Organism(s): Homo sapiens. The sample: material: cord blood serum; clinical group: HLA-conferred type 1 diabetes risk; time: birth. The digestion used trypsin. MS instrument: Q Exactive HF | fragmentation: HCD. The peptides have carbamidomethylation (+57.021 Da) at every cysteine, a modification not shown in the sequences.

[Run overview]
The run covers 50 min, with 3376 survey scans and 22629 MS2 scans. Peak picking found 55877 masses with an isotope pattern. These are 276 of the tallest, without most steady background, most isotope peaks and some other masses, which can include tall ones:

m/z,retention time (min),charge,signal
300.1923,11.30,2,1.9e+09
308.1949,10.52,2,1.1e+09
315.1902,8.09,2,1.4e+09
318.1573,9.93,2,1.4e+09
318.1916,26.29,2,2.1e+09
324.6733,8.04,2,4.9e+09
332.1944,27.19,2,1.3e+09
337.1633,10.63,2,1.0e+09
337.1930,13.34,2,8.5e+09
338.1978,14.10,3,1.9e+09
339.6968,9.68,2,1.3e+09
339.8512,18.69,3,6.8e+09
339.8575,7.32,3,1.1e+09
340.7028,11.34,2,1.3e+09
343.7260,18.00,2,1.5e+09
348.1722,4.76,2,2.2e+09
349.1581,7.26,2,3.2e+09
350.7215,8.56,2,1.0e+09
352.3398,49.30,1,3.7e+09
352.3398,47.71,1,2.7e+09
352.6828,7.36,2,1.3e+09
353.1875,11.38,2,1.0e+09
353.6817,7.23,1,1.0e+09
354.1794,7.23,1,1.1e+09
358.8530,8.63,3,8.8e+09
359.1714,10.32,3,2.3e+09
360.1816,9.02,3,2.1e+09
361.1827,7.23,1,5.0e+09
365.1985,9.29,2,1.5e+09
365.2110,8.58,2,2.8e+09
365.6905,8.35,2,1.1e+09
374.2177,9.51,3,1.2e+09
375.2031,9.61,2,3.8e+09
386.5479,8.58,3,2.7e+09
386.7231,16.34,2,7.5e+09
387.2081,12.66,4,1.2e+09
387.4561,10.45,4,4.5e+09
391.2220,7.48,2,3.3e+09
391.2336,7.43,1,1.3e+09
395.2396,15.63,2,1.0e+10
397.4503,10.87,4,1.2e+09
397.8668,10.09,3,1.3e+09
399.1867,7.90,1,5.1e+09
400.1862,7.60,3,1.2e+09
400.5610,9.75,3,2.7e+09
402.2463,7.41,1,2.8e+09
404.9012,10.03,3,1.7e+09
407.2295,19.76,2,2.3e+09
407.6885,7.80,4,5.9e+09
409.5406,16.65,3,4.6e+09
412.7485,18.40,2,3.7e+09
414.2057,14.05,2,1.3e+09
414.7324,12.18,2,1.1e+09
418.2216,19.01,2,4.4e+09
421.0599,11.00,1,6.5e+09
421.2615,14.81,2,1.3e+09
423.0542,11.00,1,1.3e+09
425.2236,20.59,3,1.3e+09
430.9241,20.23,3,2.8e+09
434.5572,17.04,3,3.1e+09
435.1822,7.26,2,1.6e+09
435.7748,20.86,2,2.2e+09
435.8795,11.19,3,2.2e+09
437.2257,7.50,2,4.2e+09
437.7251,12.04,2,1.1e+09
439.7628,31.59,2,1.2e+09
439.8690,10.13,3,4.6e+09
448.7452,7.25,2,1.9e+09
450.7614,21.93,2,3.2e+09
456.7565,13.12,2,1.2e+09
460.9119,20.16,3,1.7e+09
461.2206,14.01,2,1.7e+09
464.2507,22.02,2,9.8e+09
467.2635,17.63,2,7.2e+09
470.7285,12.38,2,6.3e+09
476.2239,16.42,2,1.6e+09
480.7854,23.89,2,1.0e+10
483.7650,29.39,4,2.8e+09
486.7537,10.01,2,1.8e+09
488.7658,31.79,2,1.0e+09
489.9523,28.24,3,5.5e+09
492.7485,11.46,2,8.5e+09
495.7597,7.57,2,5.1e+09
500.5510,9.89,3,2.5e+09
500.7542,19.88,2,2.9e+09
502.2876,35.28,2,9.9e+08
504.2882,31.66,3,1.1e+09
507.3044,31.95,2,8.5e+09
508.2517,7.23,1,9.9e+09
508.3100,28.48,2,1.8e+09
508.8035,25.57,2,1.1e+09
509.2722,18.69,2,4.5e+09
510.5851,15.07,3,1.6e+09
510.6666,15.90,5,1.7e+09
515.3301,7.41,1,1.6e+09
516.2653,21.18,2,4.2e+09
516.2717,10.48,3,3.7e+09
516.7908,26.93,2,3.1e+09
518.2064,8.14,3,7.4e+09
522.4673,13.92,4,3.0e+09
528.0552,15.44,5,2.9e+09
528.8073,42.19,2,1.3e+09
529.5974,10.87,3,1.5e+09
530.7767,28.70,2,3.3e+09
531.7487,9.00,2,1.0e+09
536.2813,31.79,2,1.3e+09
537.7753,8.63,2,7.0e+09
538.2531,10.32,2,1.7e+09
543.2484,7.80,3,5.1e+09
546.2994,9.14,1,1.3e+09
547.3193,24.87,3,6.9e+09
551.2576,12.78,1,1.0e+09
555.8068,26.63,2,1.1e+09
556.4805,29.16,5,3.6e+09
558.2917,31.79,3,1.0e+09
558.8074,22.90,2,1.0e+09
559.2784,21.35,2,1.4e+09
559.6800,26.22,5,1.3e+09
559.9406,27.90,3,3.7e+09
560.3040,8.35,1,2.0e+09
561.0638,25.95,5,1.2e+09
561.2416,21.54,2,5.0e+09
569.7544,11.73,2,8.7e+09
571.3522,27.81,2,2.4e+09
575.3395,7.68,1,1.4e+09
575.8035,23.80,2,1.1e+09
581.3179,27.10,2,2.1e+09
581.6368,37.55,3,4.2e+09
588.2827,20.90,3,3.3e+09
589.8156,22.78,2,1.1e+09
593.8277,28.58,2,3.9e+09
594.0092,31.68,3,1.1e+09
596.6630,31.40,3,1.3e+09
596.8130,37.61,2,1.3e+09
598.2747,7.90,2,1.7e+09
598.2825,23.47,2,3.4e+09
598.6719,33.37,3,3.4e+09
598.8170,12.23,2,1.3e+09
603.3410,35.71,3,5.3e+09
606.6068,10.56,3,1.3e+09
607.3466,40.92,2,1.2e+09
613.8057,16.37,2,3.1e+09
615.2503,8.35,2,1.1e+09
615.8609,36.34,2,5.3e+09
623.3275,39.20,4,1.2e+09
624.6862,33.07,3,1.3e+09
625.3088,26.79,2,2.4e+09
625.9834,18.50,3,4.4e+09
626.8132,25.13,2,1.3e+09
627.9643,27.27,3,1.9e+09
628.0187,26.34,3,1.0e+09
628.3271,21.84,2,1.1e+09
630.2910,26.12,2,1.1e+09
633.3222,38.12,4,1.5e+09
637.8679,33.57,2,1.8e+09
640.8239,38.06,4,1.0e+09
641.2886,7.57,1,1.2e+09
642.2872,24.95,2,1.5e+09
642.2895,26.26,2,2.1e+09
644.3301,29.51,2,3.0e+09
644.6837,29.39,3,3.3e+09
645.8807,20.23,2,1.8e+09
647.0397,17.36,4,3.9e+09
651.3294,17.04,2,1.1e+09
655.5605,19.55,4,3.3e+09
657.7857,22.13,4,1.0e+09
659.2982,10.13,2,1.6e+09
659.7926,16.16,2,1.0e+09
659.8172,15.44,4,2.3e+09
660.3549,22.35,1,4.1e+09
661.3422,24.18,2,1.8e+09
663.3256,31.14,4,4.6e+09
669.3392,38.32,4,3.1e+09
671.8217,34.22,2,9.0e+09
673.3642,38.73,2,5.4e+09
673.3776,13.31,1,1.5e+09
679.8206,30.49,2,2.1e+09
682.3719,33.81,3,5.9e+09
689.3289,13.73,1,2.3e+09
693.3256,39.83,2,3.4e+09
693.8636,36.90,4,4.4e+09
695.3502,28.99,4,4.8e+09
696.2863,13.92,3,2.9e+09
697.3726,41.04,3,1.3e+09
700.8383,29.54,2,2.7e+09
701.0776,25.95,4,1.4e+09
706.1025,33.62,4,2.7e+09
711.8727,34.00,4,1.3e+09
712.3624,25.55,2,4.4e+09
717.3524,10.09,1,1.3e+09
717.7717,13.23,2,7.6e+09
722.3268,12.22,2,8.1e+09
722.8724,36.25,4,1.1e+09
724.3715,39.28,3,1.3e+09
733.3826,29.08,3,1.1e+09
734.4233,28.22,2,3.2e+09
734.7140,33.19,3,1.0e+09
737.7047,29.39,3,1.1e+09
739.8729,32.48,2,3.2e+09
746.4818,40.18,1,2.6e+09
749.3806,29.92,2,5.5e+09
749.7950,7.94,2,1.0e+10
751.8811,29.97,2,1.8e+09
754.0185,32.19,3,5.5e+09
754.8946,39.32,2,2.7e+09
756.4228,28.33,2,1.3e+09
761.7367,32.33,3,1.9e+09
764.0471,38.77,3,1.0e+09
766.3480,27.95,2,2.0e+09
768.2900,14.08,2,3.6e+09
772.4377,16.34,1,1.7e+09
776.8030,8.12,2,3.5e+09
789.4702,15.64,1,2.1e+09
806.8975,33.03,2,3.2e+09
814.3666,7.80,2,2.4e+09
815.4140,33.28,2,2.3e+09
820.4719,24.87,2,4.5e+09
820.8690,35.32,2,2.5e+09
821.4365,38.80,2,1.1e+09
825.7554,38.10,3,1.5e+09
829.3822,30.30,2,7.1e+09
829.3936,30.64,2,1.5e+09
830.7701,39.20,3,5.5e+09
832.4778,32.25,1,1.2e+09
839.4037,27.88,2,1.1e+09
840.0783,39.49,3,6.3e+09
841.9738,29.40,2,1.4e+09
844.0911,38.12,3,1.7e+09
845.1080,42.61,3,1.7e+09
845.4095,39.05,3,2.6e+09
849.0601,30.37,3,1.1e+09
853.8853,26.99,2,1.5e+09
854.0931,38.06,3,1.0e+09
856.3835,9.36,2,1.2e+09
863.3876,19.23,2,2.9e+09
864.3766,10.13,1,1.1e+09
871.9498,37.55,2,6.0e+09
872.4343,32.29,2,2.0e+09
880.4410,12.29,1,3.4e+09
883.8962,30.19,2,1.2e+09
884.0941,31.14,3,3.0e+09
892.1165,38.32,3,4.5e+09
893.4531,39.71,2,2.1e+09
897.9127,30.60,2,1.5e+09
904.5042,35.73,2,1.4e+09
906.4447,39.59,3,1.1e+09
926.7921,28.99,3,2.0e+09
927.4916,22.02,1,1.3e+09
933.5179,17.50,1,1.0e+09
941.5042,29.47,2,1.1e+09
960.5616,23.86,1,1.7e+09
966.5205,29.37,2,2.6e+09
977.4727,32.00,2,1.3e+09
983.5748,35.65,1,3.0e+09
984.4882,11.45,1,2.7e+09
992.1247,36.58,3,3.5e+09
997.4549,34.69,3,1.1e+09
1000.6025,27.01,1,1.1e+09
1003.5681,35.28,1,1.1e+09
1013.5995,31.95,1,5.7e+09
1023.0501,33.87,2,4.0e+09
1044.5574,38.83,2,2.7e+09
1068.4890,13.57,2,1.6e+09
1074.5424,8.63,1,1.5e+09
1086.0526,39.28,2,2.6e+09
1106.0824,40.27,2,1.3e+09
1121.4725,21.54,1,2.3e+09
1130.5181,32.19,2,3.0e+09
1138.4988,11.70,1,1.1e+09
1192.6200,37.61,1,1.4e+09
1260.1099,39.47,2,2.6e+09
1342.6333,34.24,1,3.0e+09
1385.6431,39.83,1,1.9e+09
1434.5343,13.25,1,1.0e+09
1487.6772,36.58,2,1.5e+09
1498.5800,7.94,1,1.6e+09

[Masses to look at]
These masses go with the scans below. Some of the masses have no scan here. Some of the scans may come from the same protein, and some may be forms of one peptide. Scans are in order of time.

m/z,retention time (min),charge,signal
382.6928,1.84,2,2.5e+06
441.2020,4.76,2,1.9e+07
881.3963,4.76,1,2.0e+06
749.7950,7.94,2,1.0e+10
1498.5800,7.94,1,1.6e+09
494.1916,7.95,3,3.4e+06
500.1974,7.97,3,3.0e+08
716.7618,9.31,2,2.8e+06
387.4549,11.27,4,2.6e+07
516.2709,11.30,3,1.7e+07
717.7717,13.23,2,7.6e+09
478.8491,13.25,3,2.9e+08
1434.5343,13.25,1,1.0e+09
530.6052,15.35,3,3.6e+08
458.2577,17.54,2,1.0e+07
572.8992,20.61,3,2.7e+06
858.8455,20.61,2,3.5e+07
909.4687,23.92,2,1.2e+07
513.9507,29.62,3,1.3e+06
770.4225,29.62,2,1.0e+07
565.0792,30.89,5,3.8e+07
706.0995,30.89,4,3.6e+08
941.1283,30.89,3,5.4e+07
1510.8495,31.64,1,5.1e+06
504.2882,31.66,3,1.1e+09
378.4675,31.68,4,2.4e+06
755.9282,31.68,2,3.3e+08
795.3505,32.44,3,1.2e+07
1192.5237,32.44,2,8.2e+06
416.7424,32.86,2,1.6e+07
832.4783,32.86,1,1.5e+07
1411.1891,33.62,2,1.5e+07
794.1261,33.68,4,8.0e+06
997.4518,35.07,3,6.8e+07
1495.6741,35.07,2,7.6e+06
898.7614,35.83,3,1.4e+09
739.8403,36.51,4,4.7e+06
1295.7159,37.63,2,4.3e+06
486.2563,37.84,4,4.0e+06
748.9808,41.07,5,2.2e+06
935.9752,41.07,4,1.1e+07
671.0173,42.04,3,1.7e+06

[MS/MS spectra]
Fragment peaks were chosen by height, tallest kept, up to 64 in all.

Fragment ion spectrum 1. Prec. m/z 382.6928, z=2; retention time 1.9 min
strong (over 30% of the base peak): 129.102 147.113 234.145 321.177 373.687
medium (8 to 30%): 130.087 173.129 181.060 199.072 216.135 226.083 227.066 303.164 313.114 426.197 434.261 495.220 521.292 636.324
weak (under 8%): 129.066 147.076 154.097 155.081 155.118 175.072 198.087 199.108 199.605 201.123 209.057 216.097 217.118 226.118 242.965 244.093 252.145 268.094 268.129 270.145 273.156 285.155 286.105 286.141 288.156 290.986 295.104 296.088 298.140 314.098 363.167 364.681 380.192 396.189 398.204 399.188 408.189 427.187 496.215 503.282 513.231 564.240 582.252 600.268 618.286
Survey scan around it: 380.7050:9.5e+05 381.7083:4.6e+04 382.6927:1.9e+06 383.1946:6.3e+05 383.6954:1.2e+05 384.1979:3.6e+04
Match: QDSISSK
Est. probability: 0.99
Protein: Albumin (ALB, P02768) (or a close relative)
Peak assignments:
129.10 y1-H2O
130.09 y1-NH3
147.08 int. SS-CO
147.11 y1
173.13 int. SI-CO
175.07 int. SS
201.12 int. SI
216.10 a2
216.14 y2-H2O
217.12 y2-NH3
226.08 b2-H2O
227.07 b2-NH3
234.15 y2
244.09 b2
252.15 y5-H2O^2+
270.15 int. SIS-H2O
288.16 int. SIS
303.16 y3-H2O
313.11 b3-H2O
314.10 b3-NH3
321.18 y3
373.69 precursor-H2O^2+
426.20 b4-H2O
434.26 y4
503.28 y5-H2O
513.23 b5-H2O
521.29 y5
600.27 b6-H2O
636.32 y6

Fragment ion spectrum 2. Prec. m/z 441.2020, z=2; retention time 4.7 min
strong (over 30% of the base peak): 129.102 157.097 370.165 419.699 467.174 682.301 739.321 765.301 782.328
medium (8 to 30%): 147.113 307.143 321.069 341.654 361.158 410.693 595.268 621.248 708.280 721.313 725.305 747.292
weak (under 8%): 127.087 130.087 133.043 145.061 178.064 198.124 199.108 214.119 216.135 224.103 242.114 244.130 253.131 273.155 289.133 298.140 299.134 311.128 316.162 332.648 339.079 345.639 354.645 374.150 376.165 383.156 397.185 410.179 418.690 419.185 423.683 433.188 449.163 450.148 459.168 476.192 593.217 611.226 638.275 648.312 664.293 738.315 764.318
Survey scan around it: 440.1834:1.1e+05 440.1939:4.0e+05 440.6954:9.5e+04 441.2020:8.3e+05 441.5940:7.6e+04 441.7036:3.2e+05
Match: [Carbamyl]-VGSKCCK
Est. probability: 0.90
Protein: Albumin (ALB, P02768)
Peak assignments:
129.10 y1-H2O
130.09 y1-NH3
133.04 C(cam) immonium
145.06 int. GS
147.11 y1
198.12 int. SK-H2O
216.14 int. SK
273.16 int. GSK
289.13 y2-H2O
298.14 y4^2+
307.14 y2
321.07 int. CC
332.65 y5-H2O^2+
341.65 y5^2+
361.16 y6-H2O^2+
370.17 y6^2+
376.17 int. SKC
433.19 int. GSKC
449.16 y3-H2O
450.15 y3-NH3
467.17 y3
595.27 y4
664.29 y5-H2O
682.30 y5
721.31 y6-H2O
739.32 y6

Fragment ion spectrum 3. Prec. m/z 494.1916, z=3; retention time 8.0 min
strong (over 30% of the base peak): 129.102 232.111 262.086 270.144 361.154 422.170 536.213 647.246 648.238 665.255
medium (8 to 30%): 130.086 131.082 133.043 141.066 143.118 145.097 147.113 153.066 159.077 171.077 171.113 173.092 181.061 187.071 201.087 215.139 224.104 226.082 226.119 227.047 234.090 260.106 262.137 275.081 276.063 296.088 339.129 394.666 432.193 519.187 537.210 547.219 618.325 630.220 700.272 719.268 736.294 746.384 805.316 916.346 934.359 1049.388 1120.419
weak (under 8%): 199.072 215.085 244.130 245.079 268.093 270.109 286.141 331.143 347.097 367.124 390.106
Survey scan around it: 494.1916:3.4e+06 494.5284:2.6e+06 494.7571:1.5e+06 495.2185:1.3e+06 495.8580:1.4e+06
Match: TCVADES[Dehydrated]AENCDK
Est. probability: 0.80
Competing matches: TCVADE[Dehydrated]SAENCDK (0.05)
Protein: Albumin (ALB, P02768)
Peak assignments for the leading candidate:
129.10 y1-H2O
130.09 y1-NH3
133.04 C(cam) immonium
141.07 int. S[Dehydrated]A
143.12 int. VA-CO
147.11 y1
159.08 int. AD-CO
171.08 int. ES[Dehydrated]-CO
171.11 int. VA
173.09 int. AE-CO
181.06 int. ES[Dehydrated]-H2O
187.07 int. AD
199.07 int. ES[Dehydrated]
201.09 int. AE
232.11 int. CV-CO
234.09 a2
244.13 y2-H2O
245.08 int. DE
260.11 int. CV
262.09 b2
262.14 y2
270.11 int. ES[Dehydrated]A
275.08 int. NC
276.06 int. CD
286.14 int. VAD
331.14 int. CVA
361.15 b3
390.11 int. NCD
422.17 y3
432.19 b4
519.19 y4-NH3
536.21 y4
547.22 b5
647.25 y5-H2O
665.26 y5
719.27 y6-NH3
736.29 y6
805.32 y7
916.35 y8-H2O
934.36 y8
1049.39 y9
1120.42 y10

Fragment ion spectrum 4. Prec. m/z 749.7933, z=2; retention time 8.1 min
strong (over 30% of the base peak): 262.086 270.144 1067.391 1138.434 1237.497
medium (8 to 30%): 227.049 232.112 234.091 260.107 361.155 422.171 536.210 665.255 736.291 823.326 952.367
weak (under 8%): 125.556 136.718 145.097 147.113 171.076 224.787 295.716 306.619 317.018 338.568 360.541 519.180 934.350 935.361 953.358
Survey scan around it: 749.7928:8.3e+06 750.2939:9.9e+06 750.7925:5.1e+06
Match: TCVADESAENCDK
Est. probability: 0.99
Protein: Albumin (ALB, P02768)
Peak assignments:
147.11 y1
232.11 int. CV-CO
234.09 a2
260.11 int. CV
262.09 b2
361.16 b3
422.17 y3
519.18 y4-NH3
536.21 y4
665.26 y5
736.29 y6
823.33 y7
934.35 y8-H2O
935.36 y8-H2O M+1
952.37 y8
1067.39 y9
1138.43 y10
1237.50 y11

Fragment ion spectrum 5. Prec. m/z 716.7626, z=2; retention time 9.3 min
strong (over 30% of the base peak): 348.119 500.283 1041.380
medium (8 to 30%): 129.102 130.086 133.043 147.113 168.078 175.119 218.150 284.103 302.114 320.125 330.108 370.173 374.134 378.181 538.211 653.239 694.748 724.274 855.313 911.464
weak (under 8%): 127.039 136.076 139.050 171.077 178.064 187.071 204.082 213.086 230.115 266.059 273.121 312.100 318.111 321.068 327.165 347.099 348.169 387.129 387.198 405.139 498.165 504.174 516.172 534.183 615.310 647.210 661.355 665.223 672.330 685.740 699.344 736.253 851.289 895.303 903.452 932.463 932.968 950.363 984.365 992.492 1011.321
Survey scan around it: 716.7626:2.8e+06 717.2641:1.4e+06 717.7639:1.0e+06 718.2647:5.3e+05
Match: [Glu->pyro-Glu]-ETYGEM[Oxidation]ADCCAK
Est. probability: 0.40
Competing matches: other (0.60)
Protein: Albumin (ALB, P02768), if the peptide is right
Peak assignments:
129.10 y1-H2O
130.09 y1-NH3
133.04 C(cam) immonium
136.08 Y immonium
147.11 y1
213.09 b2
218.15 y2
378.18 y3
538.21 y4
653.24 y5
724.27 y6

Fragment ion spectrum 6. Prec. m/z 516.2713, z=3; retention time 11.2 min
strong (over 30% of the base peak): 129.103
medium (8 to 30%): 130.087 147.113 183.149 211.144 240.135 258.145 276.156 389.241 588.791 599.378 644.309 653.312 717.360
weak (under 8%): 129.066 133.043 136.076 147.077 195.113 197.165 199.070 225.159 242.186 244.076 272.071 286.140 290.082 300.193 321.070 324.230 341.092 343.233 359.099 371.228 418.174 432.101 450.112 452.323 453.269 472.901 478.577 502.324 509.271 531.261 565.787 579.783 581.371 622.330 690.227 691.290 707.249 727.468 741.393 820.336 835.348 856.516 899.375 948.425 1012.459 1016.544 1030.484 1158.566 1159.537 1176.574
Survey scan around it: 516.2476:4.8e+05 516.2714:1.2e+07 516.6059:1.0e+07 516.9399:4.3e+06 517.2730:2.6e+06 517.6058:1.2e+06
Match: LKECCEKPLLEK
Est. probability: 0.99
Protein: Albumin (ALB, P02768)
Peak assignments:
129.10 y1-H2O
130.09 y1-NH3
133.04 C(cam) immonium
147.11 y1
183.15 int. PL-CO
211.14 int. PL
225.16 b2-NH3
242.19 b2
258.15 y2-H2O
272.07 int. EC-H2O
276.16 y2
290.08 int. EC
300.19 y5^2+
321.07 int. CC
324.23 int. PLL
343.23 a3
371.23 b3
389.24 y3
418.17 int. KEC
432.10 int. ECC-H2O
450.11 int. ECC
452.32 int. KPLL
453.27 int. PLLE
478.58 y11^3+
502.32 y4
531.26 b4
579.78 b9^2+
581.37 y5-H2O
588.79 y9^2+
599.38 y5
644.31 y10-H2O^2+
653.31 y10^2+
691.29 b5
717.36 y11^2+
727.47 y6
820.34 b6
856.52 y7
948.43 b7
1016.54 y8
1158.57 b9
1159.54 y9-NH3
1176.57 y9

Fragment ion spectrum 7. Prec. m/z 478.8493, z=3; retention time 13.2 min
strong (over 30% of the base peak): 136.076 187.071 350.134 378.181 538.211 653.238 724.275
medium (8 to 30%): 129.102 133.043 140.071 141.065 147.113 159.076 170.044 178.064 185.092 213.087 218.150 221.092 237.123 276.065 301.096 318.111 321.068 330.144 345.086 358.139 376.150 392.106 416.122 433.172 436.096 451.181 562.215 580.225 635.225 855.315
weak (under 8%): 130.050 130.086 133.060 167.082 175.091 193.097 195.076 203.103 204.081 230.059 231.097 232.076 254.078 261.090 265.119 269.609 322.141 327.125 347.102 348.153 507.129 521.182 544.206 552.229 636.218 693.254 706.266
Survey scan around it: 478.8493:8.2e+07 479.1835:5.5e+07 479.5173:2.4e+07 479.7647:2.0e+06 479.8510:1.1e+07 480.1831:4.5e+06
Match: ETYGEMADCCAK
Est. probability: 0.99
Protein: Albumin (ALB, P02768)
Peak assignments:
129.10 y1-H2O
130.09 y1-NH3
133.04 C(cam) immonium
136.08 Y immonium
147.11 y1
159.08 int. GE-CO
187.07 int. GE
193.10 int. YG-CO
203.10 a2
204.08 int. CA-CO
213.09 b2-H2O
218.15 y2
221.09 int. YG
231.10 b2
232.08 int. CA
237.12 int. TY-CO
261.09 int. EM
265.12 int. TY
269.61 y4^2+
276.07 int. DC
318.11 int. GEM
321.07 int. CC
322.14 int. TYG
327.13 y5^2+
347.10 int. ADC
350.13 int. YGE
376.15 b3-H2O
378.18 y3
392.11 int. CCA
433.17 b4-H2O
436.10 int. DCC
451.18 b4
507.13 int. ADCC
521.18 y4-NH3
538.21 y4
552.23 a5
562.22 b5-H2O
580.23 b5
635.23 y5-H2O
636.22 y5-NH3
653.24 y5
693.25 b6-H2O
706.27 y6-H2O
724.28 y6
855.32 y7

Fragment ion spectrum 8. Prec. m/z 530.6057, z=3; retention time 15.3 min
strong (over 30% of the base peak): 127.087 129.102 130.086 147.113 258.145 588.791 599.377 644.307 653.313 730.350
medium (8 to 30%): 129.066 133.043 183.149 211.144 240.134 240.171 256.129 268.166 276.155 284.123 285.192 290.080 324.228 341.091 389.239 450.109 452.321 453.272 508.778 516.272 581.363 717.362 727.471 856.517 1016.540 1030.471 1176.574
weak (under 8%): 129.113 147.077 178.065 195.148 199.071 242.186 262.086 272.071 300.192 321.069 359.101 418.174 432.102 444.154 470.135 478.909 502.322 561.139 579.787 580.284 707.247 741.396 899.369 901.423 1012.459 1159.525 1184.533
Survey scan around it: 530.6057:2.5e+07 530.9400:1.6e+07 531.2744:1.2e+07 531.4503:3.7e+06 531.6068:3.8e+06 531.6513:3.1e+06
Compared with scan 6, this peptide measures about 43.00 Da heavier. Recurring here: that scan's y5^2+, y6, y7, y8, y9, y9^2+, y10^2+ and y11^2+. Shifted by that mass: scan 6's b2 to 285.19.
Match: [Carbamyl]-LKECCEKPLLEK
Est. probability: 0.80
Competing matches: LK[Carbamyl]ECCEKPLLEK (0.10)
Protein: Albumin (ALB, P02768)
Peak assignments for the leading candidate:
129.10 a1
130.09 y1-NH3
133.04 C(cam) immonium
147.11 y1
183.15 int. PL-CO
211.14 int. PL
258.15 y2-H2O
262.09 int. EC-CO
268.17 b2-NH3
272.07 int. EC-H2O
276.16 y2
285.19 b2
290.08 int. EC
300.19 y5^2+
321.07 int. CC
324.23 int. PLL
389.24 y3
418.17 int. KEC
432.10 int. ECC-H2O
450.11 int. ECC
452.32 int. KPLL
453.27 int. PLLE
502.32 y4
508.78 y8^2+
579.79 y9-H2O^2+
580.28 y9-H2O^2+ M+1
581.36 y5-H2O
588.79 y9^2+
599.38 y5
644.31 y10-H2O^2+
653.31 y10^2+
717.36 y11^2+
727.47 y6
856.52 y7
1016.54 y8
1176.57 y9
1184.53 b9-NH3

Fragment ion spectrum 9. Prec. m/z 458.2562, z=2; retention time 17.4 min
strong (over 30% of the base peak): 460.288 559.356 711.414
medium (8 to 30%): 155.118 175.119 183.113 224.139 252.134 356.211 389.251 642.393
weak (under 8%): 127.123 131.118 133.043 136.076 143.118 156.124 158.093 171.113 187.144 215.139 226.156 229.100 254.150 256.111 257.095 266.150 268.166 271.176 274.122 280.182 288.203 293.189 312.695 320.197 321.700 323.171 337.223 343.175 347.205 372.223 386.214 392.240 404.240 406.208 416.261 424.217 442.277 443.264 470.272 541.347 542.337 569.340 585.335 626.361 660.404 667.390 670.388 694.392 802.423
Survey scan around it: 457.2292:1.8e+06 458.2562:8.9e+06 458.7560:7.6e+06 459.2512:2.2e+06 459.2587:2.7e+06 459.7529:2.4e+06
Match: LCT[Dehydrated]VATLR
Est. probability: 0.90
Protein: Albumin (ALB, P02768)
Peak assignments:
133.04 C(cam) immonium
143.12 int. VA-CO
155.12 int. T[Dehydrated]V-CO
158.09 y1-NH3
171.11 int. VA
175.12 y1
183.11 int. T[Dehydrated]V
187.14 int. TL-CO
215.14 int. TL
254.15 int. T[Dehydrated]VA
256.11 b2-H2O
271.18 y2-NH3
274.12 b2
280.18 y5^2+
288.20 y2
312.70 y6-H2O^2+
321.70 y6^2+
372.22 y3-NH3
389.25 y3
442.28 y4-H2O
443.26 y4-NH3
460.29 y4
541.35 y5-H2O
559.36 y5
642.39 y6
802.42 y7

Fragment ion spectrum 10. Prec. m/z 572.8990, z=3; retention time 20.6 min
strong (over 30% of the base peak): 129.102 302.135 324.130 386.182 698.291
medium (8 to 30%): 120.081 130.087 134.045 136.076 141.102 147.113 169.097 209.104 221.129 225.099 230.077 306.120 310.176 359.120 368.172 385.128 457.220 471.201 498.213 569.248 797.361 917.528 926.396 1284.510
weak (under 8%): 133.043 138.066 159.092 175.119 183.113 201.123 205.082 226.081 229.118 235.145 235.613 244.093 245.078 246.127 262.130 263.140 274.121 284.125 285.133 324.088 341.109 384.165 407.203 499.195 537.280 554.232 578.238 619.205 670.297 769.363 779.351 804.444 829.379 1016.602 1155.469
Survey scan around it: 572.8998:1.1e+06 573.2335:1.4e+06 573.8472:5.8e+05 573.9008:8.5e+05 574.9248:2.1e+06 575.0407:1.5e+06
Match: SHCIAEVENDEMPAD
Est. probability: 0.99
Protein: Albumin (ALB, P02768)
Peak assignments:
133.04 C(cam) immonium
134.05 y1
205.08 y2
225.10 b2
284.13 y3-H2O
285.13 b5^2+
302.14 y3
341.11 int. END-H2O
359.12 int. END
385.13 b3
498.21 b4
569.25 b5
578.24 b10^2+
670.30 a6
698.29 b6
769.36 a7
779.35 b7-H2O
797.36 b7
926.40 b8
1155.47 b10
1284.51 b11

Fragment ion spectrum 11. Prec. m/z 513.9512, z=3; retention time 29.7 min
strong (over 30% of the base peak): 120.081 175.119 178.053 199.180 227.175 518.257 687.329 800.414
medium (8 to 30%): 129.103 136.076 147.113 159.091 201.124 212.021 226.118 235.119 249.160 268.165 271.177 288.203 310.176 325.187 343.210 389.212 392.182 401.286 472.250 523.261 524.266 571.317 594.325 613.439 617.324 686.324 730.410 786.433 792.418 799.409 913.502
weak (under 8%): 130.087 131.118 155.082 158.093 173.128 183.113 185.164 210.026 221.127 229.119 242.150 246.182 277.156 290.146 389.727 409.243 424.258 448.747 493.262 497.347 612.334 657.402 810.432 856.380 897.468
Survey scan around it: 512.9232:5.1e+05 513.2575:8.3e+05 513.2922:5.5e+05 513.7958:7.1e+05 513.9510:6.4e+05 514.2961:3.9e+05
Match: VPQVSTPTLVEVS[Formyl]R
Est. probability: 0.90
Protein: Albumin (ALB, P02768)
Peak assignments:
158.09 y1-NH3
175.12 y1
290.15 y2
325.19 b3
389.21 y3
424.26 b4
518.26 y4
594.33 b6-H2O
612.33 b6
617.32 y5
730.41 y6
792.42 b8-H2O
810.43 b8

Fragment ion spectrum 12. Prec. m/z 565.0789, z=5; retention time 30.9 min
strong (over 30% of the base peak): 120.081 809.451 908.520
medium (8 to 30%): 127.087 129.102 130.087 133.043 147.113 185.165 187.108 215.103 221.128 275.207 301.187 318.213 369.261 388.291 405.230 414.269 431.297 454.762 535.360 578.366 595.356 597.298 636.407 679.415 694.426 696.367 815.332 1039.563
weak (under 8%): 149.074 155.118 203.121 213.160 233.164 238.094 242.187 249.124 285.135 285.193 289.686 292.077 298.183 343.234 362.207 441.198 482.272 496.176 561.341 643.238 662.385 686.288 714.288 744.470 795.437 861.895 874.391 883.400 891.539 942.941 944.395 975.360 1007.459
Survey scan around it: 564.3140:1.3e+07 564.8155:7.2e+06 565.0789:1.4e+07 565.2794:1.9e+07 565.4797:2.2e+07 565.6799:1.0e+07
Match: LVRPEVDVMCTAFHDNEETFLK[Carbamyl]K
Est. probability: 0.90
Protein: Albumin (ALB, P02768)
Peak assignments:
120.08 F immonium
129.10 y1-H2O
130.09 y1-NH3
133.04 C(cam) immonium
147.11 y1
185.17 a2
187.11 int. VD-CO
213.16 b2
215.10 int. VD
221.13 int. TF-CO
249.12 int. TF
285.14 int. FH
285.19 int. LK[Carbamyl]
289.69 y4^2+
292.08 int. MC
298.18 b5^2+
301.19 y2-NH3
318.21 y2
362.21 int. TFL
369.26 b3
405.23 b7^2+
414.27 y3-NH3
431.30 y3
441.20 int. PEVD
454.76 b8^2+
482.27 int. VRPE
496.18 int. HDNE
561.34 y4-NH3
578.37 y4
595.36 b5
662.39 y5-NH3
679.42 y5
694.43 b6
809.45 b7
883.40 y14-NH3^2+
908.52 b8
942.94 b16^2+
1007.46 b17^2+
1039.56 b9

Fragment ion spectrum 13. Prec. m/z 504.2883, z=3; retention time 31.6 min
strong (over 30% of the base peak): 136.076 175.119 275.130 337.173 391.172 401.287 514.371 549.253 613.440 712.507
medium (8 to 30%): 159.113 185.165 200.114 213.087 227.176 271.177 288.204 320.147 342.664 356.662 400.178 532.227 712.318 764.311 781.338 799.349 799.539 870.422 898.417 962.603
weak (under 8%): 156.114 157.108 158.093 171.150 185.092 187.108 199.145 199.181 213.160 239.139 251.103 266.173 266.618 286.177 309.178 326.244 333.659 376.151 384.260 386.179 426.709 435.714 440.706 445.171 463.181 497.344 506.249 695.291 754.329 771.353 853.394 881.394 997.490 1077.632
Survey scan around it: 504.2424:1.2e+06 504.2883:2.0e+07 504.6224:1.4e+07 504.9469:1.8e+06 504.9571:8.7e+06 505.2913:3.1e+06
Match: [Carbamyl]-RHPDYSVVLLLR
Est. probability: 0.90
Protein: Albumin (ALB, P02768)
Peak assignments:
136.08 Y immonium
157.11 y1-H2O
158.09 y1-NH3
159.11 int. SV-CO
171.15 int. VV-CO
175.12 y1
185.09 int. PD-CO
185.17 int. VL-CO
187.11 int. SV
199.15 int. VV
199.18 int. LL-CO
200.11 b1
213.09 int. PD
213.16 int. VL
227.18 int. LL
251.10 int. YS
266.62 b4-NH3^2+
271.18 y2-NH3
275.13 b4^2+
286.18 int. SVV
288.20 y2
309.18 a2
320.15 b2-NH3
326.24 int. VLL
337.17 b2
356.66 b5^2+
376.15 int. PDY
384.26 y3-NH3
391.17 b6-H2O^2+
400.18 b6^2+
401.29 y3
440.71 b7-H2O^2+
463.18 int. PDYS
497.34 y4-NH3
514.37 y4
532.23 b4-NH3
549.25 b4
613.44 y5
695.29 b5-NH3
712.32 b5
712.51 y6
771.35 a6
781.34 b6-H2O
799.35 b6
799.54 y7
870.42 a7
881.39 b7-NH3
898.42 b7
962.60 y8
997.49 b8
1077.63 y9

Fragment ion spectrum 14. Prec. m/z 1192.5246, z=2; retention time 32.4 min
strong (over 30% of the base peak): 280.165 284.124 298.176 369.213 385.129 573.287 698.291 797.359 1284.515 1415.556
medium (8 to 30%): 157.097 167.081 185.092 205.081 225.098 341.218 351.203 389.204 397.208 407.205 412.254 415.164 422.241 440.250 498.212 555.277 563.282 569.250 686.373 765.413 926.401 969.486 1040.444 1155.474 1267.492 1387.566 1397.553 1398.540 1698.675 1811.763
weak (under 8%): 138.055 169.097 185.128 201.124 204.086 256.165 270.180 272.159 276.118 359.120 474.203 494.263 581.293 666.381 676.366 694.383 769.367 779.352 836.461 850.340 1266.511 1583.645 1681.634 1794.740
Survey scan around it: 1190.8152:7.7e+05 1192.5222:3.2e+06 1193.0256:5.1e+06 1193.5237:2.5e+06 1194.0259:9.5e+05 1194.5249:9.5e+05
Relative to scan 10, the neutral mass is about 667.36 Da heavier. Shared peaks include scan 10's b4, b5, b6, b7, b8, b10, b11 and y2. Moved by the same mass: that scan's y3 to 969.49 (y10 here).
Match: SHCIAEVENDEMPADLPSLAAD
Est. probability: 0.99
Protein: Albumin (ALB, P02768)
Peak assignments:
157.10 int. PS-CO
167.08 int. PS-H2O
169.10 int. PA
185.09 int. PS
185.13 int. IA
201.12 int. SL
205.08 y2
225.10 b2
256.17 int. LAA
272.16 int. SLA
276.12 y3
280.17 int. LPS-H2O
284.12 int. PAD
298.18 int. LPS
359.12 int. END
369.21 int. PSLA
385.13 b3
389.20 y4
397.21 int. PADL
415.16 int. MPAD
440.25 int. PSLAA
474.20 int. CIAE
494.26 int. PADLP
498.21 b4
555.28 y6-H2O
569.25 b5
573.29 y6
581.29 int. PADLPS
686.37 y7
698.29 b6
769.37 a7
779.35 b7-H2O
797.36 b7
926.40 b8
969.49 y10
1040.44 b9
1155.47 b10
1266.51 b11-H2O
1267.49 b11-NH3
1284.52 b11
1387.57 a12
1397.55 b12-H2O
1398.54 b12-NH3
1415.56 b12
1583.65 b14
1681.63 b15-NH3
1698.68 b15
1794.74 b16-NH3
1811.76 b16

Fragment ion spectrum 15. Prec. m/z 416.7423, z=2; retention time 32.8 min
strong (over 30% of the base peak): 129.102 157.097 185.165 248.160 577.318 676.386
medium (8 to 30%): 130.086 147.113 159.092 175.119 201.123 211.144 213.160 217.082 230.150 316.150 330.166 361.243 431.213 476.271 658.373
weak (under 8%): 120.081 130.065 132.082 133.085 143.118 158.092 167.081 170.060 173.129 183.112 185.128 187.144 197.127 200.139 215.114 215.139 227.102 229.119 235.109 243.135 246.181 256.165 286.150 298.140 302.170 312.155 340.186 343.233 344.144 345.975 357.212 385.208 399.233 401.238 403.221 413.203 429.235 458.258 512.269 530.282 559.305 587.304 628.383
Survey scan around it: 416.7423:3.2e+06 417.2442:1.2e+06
Match: [Carbamyl]-LVTDLTK
Est. probability: 0.90
Protein: Albumin (ALB, P02768)
Peak assignments:
129.10 a1
130.09 y1-NH3
147.11 y1
157.10 b1
173.13 int. VT-CO
183.11 int. VT-H2O
187.14 int. LT-CO
197.13 int. LT-H2O
201.12 int. VT
215.14 int. LT
217.08 int. TD
229.12 int. DL
230.15 y2-H2O
248.16 y2
256.17 b2
298.14 int. VTD-H2O
312.16 int. TDL-H2O
316.15 int. VTD
330.17 int. TDL
343.23 y3-H2O
357.21 b3
361.24 y3
429.24 int. VTDL
431.21 int. TDLT
458.26 y4-H2O
476.27 y4
559.31 y5-H2O
577.32 y5
658.37 y6-H2O
676.39 y6

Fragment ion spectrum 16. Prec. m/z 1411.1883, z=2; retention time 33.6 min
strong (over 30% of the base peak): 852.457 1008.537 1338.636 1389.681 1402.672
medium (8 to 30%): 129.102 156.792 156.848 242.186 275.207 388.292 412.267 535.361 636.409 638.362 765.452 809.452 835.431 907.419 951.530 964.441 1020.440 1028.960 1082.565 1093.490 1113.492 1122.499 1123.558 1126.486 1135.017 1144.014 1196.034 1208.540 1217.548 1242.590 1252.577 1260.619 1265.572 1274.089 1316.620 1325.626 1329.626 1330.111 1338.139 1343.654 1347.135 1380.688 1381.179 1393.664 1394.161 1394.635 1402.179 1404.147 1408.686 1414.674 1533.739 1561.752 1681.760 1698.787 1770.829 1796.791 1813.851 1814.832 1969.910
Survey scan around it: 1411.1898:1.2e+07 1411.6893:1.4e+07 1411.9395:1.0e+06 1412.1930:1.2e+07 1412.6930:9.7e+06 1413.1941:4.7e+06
Match: [Carbamyl]-LVRPEVDVMCTAFHDNEETFLKK
Est. probability: 0.30
Competing matches: other (0.70)
Protein: Albumin (ALB, P02768), if the peptide is right
Peak assignments:
129.10 a1
242.19 int. LK
275.21 y2
388.29 y3
412.27 b3
535.36 y4
636.41 y5
638.36 b5
765.45 y6
835.43 b7-NH3
852.46 b7
907.42 b15^2+
951.53 b8
964.44 b16^2+
1008.54 y8
1020.44 b17-NH3^2+
1028.96 b17^2+
1082.57 b9
1093.49 b18^2+
1123.56 y9
1135.02 b19-H2O^2+
1144.01 b19^2+
1208.54 b20-H2O^2+
1217.55 b20^2+
1242.59 b10
1260.62 y10
1265.57 b21-NH3^2+
1274.09 b21^2+
1325.63 b11-H2O
1329.63 b22-NH3^2+
1338.14 b22^2+
1338.64 b22^2+ M+1
1343.65 b11
1389.68 y11-H2O
1402.18 precursor-H2O^2+
1402.67 precursor-NH3^2+
1414.67 b12
1561.75 b13
1681.76 b14-NH3
1698.79 b14
1796.79 b15-NH3
1813.85 b15
1969.91 y16

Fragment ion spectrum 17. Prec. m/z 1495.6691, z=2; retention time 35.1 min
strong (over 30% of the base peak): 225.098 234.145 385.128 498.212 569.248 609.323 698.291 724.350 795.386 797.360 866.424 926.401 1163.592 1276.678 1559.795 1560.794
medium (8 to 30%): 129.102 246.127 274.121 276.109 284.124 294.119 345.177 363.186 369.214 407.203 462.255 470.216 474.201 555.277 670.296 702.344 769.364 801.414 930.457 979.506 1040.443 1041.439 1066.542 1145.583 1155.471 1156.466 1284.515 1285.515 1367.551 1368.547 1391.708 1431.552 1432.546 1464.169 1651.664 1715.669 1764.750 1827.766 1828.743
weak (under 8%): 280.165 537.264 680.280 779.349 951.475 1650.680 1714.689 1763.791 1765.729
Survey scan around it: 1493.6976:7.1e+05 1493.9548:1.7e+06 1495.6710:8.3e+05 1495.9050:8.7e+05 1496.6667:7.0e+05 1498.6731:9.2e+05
Against scan 14, this peptide measures about 606.29 Da heavier. Recurring here: that scan's b4, b5, b6, b7, b8, b9, b10 and b11.
Match: SHCIAEVENDEM[Oxidation]PADLPSLAADFVESK
Est. probability: 0.99
Protein: Albumin (ALB, P02768)
Peak assignments:
129.10 y1-H2O
225.10 b2
234.15 y2
246.13 int. CI-CO
274.12 int. CI
284.12 int. PAD
345.18 y3-H2O
363.19 y3
369.21 int. PSLA
385.13 b3
462.26 y4
470.22 a4
474.20 int. CIAE
498.21 b4
555.28 int. PSLAAD
569.25 b5
609.32 y5
670.30 a6
680.28 b6-H2O
698.29 b6
724.35 y6
769.36 a7
779.35 b7-H2O
795.39 y7
797.36 b7
866.42 y8
926.40 b8
979.51 y9
1040.44 b9
1041.44 b9 M+1
1066.54 y10
1145.58 y11-H2O
1155.47 b10
1156.47 b10 M+1
1163.59 y11
1276.68 y12
1284.52 b11
1285.52 b11 M+1
1367.55 b12-CH4SO
1368.55 b12-CH4SO M+1
1391.71 y13
1431.55 b12
1432.55 b12 M+1
1559.80 y15
1560.79 y15 M+1

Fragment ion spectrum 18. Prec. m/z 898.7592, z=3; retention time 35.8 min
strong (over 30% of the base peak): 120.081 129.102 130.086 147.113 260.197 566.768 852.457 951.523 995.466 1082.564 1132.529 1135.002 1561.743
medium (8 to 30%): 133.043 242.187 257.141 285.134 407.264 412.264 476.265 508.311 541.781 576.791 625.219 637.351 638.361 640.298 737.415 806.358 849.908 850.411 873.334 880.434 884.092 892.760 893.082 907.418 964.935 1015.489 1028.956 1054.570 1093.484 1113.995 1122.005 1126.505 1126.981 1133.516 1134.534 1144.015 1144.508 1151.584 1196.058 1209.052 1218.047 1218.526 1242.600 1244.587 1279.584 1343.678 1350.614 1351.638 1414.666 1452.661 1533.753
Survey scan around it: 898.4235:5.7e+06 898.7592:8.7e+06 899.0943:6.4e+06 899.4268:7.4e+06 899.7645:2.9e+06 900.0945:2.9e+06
Match: [Formyl]-LVRPEVDVM[Oxidation]CTAFHDNEETFLK
Est. probability: 0.40
Competing matches: LVRPEVDVM[Oxidation]CT[Formyl]AFHDNEETFLK (0.05); other (0.55)
Protein: Albumin (ALB, P02768), if the peptide is right
Peak assignments for the leading candidate:
120.08 F immonium
129.10 y1-H2O
130.09 y1-NH3
133.04 C(cam) immonium
147.11 y1
242.19 y2-H2O
257.14 int. FH-CO
260.20 y2
285.13 int. FH
407.26 y3
508.31 y4
566.77 y9^2+
637.35 y5
640.30 y10^2+
806.36 y13^2+
850.41 b14^2+
880.43 y7
892.76 precursor-H2O^3+
893.08 precursor-NH3^3+
964.94 b16^2+
995.47 y8
1132.53 y9
1144.51 b19^2+
1209.05 b20-H2O^2+
1218.05 b20^2+
1279.58 y10
1350.61 y11

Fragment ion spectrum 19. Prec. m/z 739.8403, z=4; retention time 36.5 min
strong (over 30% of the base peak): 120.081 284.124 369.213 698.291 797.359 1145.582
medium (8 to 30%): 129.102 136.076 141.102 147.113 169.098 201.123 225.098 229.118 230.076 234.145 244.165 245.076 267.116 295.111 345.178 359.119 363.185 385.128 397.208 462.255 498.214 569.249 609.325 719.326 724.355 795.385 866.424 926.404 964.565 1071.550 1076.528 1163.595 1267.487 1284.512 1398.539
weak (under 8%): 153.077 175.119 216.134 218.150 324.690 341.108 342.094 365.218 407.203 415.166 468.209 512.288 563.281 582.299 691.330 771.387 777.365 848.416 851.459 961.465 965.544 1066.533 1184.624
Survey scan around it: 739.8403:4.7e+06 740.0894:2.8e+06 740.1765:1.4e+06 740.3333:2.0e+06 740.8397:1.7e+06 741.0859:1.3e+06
Match: unknown

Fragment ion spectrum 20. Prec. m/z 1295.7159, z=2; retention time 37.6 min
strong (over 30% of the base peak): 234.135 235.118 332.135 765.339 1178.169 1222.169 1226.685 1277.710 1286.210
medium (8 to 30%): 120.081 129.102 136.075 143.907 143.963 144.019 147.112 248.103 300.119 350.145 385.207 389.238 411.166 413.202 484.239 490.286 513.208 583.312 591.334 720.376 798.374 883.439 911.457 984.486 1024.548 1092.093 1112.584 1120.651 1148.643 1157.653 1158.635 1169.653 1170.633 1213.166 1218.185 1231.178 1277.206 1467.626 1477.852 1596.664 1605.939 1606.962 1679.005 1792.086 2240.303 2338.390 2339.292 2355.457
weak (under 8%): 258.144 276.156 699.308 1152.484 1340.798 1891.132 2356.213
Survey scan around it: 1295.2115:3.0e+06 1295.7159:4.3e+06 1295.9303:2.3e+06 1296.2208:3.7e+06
Match: HPDYSVVLLLRLAKTYETTLEK as its M+1 isotope
Est. probability: 0.99
Protein: Albumin (ALB, P02768)
Peak assignments:
129.10 y1-H2O
136.08 Y immonium
147.11 y1
235.12 b2
258.14 y2-H2O
276.16 y2
332.14 b3-H2O
350.15 b3
389.24 y3
490.29 y4
513.21 b4
591.33 y5
699.31 b6
720.38 y6
798.37 b7
883.44 y7
911.46 b8
984.49 y8
1024.55 b9
1092.09 b19-H2O^2+
1112.58 y9
1120.65 y19^2+
1148.64 b20-H2O^2+
1157.65 b20^2+
1169.65 y20-NH3^2+
1178.17 y20^2+
1213.17 b21-H2O^2+
1218.19 y21-NH3^2+
1222.17 b21^2+
1226.69 y21^2+
1286.21 precursor-H2O^2+
1477.85 b13
1605.94 b14
1891.13 y16
2240.30 y19

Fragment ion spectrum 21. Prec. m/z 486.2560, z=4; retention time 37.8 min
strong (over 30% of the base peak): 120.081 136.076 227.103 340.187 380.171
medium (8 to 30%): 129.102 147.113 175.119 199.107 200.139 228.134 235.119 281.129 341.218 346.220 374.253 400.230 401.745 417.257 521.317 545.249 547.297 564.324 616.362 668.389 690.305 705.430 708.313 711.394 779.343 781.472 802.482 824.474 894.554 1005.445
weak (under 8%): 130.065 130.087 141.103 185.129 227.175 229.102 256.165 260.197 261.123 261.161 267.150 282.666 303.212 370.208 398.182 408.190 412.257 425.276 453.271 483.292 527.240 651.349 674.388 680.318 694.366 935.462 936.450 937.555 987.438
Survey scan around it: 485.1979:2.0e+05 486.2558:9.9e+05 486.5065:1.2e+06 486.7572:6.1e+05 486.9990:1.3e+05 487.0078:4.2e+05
Match: HPYFYAPELLFFAK[Carbamyl]R
Est. probability: 0.90
Protein: Albumin (ALB, P02768)
Peak assignments:
120.08 F immonium
136.08 Y immonium
175.12 y1
199.11 int. PE-CO
227.10 int. PE
227.18 int. LL
235.12 b2
261.12 int. PY
261.16 int. LF
282.67 y4^2+
340.19 int. PEL
346.22 y2
380.17 b3-H2O
398.18 b3
400.23 y3-NH3
408.19 int. PYF
417.26 y3
453.27 int. PELL
527.24 b4-H2O
545.25 b4
547.30 y4-NH3
564.32 y4
680.32 a5
690.31 b5-H2O
694.37 y5-NH3
708.31 b5
711.39 y5
779.34 b6
824.47 y6
937.56 y7
987.44 b8-H2O
1005.45 b8

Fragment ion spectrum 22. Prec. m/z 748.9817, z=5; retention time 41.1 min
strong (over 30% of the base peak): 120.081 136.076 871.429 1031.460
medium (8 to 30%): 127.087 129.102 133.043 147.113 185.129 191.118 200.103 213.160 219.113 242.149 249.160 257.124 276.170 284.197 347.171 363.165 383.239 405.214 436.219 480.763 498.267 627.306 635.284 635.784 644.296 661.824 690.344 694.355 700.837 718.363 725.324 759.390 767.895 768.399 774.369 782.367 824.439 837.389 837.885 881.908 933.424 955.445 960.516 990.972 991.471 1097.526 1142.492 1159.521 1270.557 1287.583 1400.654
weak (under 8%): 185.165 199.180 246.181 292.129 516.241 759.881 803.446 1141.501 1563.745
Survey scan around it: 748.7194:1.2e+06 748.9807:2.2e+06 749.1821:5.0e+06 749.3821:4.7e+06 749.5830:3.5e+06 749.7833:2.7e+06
Match: FKDLGEENFK[Carbamyl]ALVLIAFAQYLQQCPFEDHVK
Est. probability: 0.85
Competing matches: other (0.15)
Protein: Albumin (ALB, P02768)
Peak assignments:
120.08 F immonium
129.10 y1-H2O
133.04 C(cam) immonium
136.08 Y immonium
147.11 y1
185.13 int. AL
185.17 int. LV-CO
191.12 int. AF-CO
200.10 int. AQ
213.16 int. LV
219.11 int. AF
242.15 int. LQ
246.18 y2
257.12 int. QQ
276.17 b2
284.20 int. ALV
292.13 int. QY
347.17 int. FAQ
363.17 int. AQY
383.24 y3
405.21 int. QYL
436.22 y7^2+
498.27 y4
516.24 y8^2+
627.31 y5
635.28 y10-H2O^2+
635.78 y10-NH3^2+
644.30 y10^2+
661.82 b11^2+
690.34 b6
700.84 y11^2+
718.36 b12^2+
725.32 int. PFEDHV
759.39 b13-NH3^2+
767.90 b13^2+
768.40 b13^2+ M+1
774.37 y6
782.37 y12^2+
824.44 b14^2+
837.39 y13-H2O^2+
837.89 y13-NH3^2+
871.43 y7
881.91 y14^2+
933.42 b8
955.45 y15^2+
990.97 y16^2+
991.47 y16^2+ M+1
1031.46 y8
1141.50 y9-H2O
1142.49 y9-NH3
1159.52 y9
1270.56 y10-NH3
1287.58 y10
1400.65 y11
1563.75 y12

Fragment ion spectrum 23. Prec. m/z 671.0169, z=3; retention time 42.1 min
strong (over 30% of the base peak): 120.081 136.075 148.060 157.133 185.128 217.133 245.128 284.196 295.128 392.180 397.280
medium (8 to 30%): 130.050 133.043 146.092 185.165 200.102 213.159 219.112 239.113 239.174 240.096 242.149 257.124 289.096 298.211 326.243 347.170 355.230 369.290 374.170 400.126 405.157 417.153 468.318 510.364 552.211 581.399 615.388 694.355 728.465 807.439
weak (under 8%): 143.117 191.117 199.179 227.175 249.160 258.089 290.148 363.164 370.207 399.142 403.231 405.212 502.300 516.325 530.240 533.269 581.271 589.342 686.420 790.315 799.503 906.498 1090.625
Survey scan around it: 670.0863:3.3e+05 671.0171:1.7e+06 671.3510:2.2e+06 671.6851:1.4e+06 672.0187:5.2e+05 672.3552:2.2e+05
Match: ALVLIAFAQYLQQCPFE
Est. probability: 0.99
Protein: Albumin (ALB, P02768)
Peak assignments:
120.08 F immonium
130.05 y1-H2O
133.04 C(cam) immonium
136.08 Y immonium
148.06 y1
157.13 a2
185.13 b2
185.17 int. LV-CO
191.12 int. AF-CO
199.18 int. LI-CO
200.10 int. AQ
213.16 int. LV
217.13 int. PF-CO
219.11 int. AF
227.18 int. LI
242.15 int. LQ
245.13 int. PF
257.12 int. QQ
258.09 int. CP
284.20 b3
289.10 int. QC
290.15 int. AFA
295.13 y2
298.21 int. LIA
326.24 int. LVL
347.17 int. FAQ
363.16 int. AQY
370.21 int. LQQ
374.17 y3-H2O
392.18 y3
397.28 b4
403.23 int. IAFA
405.16 int. CPF
405.21 int. QYL
417.15 int. QQC
510.36 b5
530.24 int. LQQC
533.27 int. QYLQ
552.21 y4
581.40 b6
728.47 b7
790.32 y6-H2O
799.50 b8
1090.63 b10

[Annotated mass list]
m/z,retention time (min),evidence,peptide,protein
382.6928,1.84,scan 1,QDSISSK,ALB (or a close relative)
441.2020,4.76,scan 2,[Carbamyl]-VGSKCCK,ALB
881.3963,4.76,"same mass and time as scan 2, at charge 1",[Carbamyl]-VGSKCCK,ALB
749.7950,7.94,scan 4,TCVADESAENCDK,ALB
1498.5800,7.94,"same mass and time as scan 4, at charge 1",TCVADESAENCDK,ALB
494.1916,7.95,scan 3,TCVADES[Dehydrated]AENCDK (site uncertain),ALB
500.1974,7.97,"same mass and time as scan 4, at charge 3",TCVADESAENCDK,ALB
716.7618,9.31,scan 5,[Glu->pyro-Glu]-ETYGEM[Oxidation]ADCCAK (only a guess),"ALB, if the peptide is right"
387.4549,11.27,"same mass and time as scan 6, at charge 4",LKECCEKPLLEK,ALB
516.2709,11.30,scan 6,LKECCEKPLLEK,ALB
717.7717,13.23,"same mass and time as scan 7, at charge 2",ETYGEMADCCAK,ALB
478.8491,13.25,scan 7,ETYGEMADCCAK,ALB
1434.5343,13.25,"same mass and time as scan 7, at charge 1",ETYGEMADCCAK,ALB
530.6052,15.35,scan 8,[Carbamyl]-LKECCEKPLLEK (site uncertain),ALB
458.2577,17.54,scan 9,LCT[Dehydrated]VATLR,ALB
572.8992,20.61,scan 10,SHCIAEVENDEMPAD,ALB
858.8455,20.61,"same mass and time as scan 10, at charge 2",SHCIAEVENDEMPAD,ALB
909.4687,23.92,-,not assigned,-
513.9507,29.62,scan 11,VPQVSTPTLVEVS[Formyl]R,ALB
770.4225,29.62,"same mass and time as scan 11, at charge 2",VPQVSTPTLVEVS[Formyl]R,ALB
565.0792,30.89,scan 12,LVRPEVDVMCTAFHDNEETFLK[Carbamyl]K,ALB
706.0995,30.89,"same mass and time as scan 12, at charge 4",LVRPEVDVMCTAFHDNEETFLK[Carbamyl]K,ALB
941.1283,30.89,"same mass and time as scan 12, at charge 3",LVRPEVDVMCTAFHDNEETFLK[Carbamyl]K,ALB
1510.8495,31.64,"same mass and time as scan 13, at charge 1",[Carbamyl]-RHPDYSVVLLLR,ALB
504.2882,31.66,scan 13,[Carbamyl]-RHPDYSVVLLLR,ALB
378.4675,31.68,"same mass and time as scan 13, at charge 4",[Carbamyl]-RHPDYSVVLLLR,ALB
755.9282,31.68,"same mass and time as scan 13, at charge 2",[Carbamyl]-RHPDYSVVLLLR,ALB
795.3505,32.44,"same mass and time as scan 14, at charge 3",SHCIAEVENDEMPADLPSLAAD,ALB
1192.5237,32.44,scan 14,SHCIAEVENDEMPADLPSLAAD,ALB
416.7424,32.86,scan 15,[Carbamyl]-LVTDLTK,ALB
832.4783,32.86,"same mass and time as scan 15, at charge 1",[Carbamyl]-LVTDLTK,ALB
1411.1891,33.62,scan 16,[Carbamyl]-LVRPEVDVMCTAFHDNEETFLKK (only a guess),"ALB, if the peptide is right"
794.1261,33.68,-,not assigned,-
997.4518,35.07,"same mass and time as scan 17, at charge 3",SHCIAEVENDEM[Oxidation]PADLPSLAADFVESK,ALB
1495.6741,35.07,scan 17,SHCIAEVENDEM[Oxidation]PADLPSLAADFVESK,ALB
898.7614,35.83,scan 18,[Formyl]-LVRPEVDVM[Oxidation]CTAFHDNEETFLK (only a guess),"ALB, if the peptide is right"
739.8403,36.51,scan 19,not assigned,-
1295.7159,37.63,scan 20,HPDYSVVLLLRLAKTYETTLEK as its M+1 isotope,ALB
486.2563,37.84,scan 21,HPYFYAPELLFFAK[Carbamyl]R,ALB
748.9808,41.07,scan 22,FKDLGEENFK[Carbamyl]ALVLIAFAQYLQQCPFEDHVK,ALB
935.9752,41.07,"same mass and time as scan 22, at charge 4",FKDLGEENFK[Carbamyl]ALVLIAFAQYLQQCPFEDHVK,ALB
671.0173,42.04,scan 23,ALVLIAFAQYLQQCPFE,ALB

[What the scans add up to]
- Scans 1, 2, 3, 4, 6, 7, 8, 9, 10, 11, 12, 13, 14, 15, 17, 20, 21, 22 and 23: 17 peptides of Albumin (ALB, P02768). These scans cover residues 35-65, 76-88, 98-117, 139-161, 170-184, 258-264, 292-337, 361-383, 439-452 and 457-463 of its 609 residues. 1 of the peptides could also come from a close relative. Scans 5, 16 and 18 may belong here too.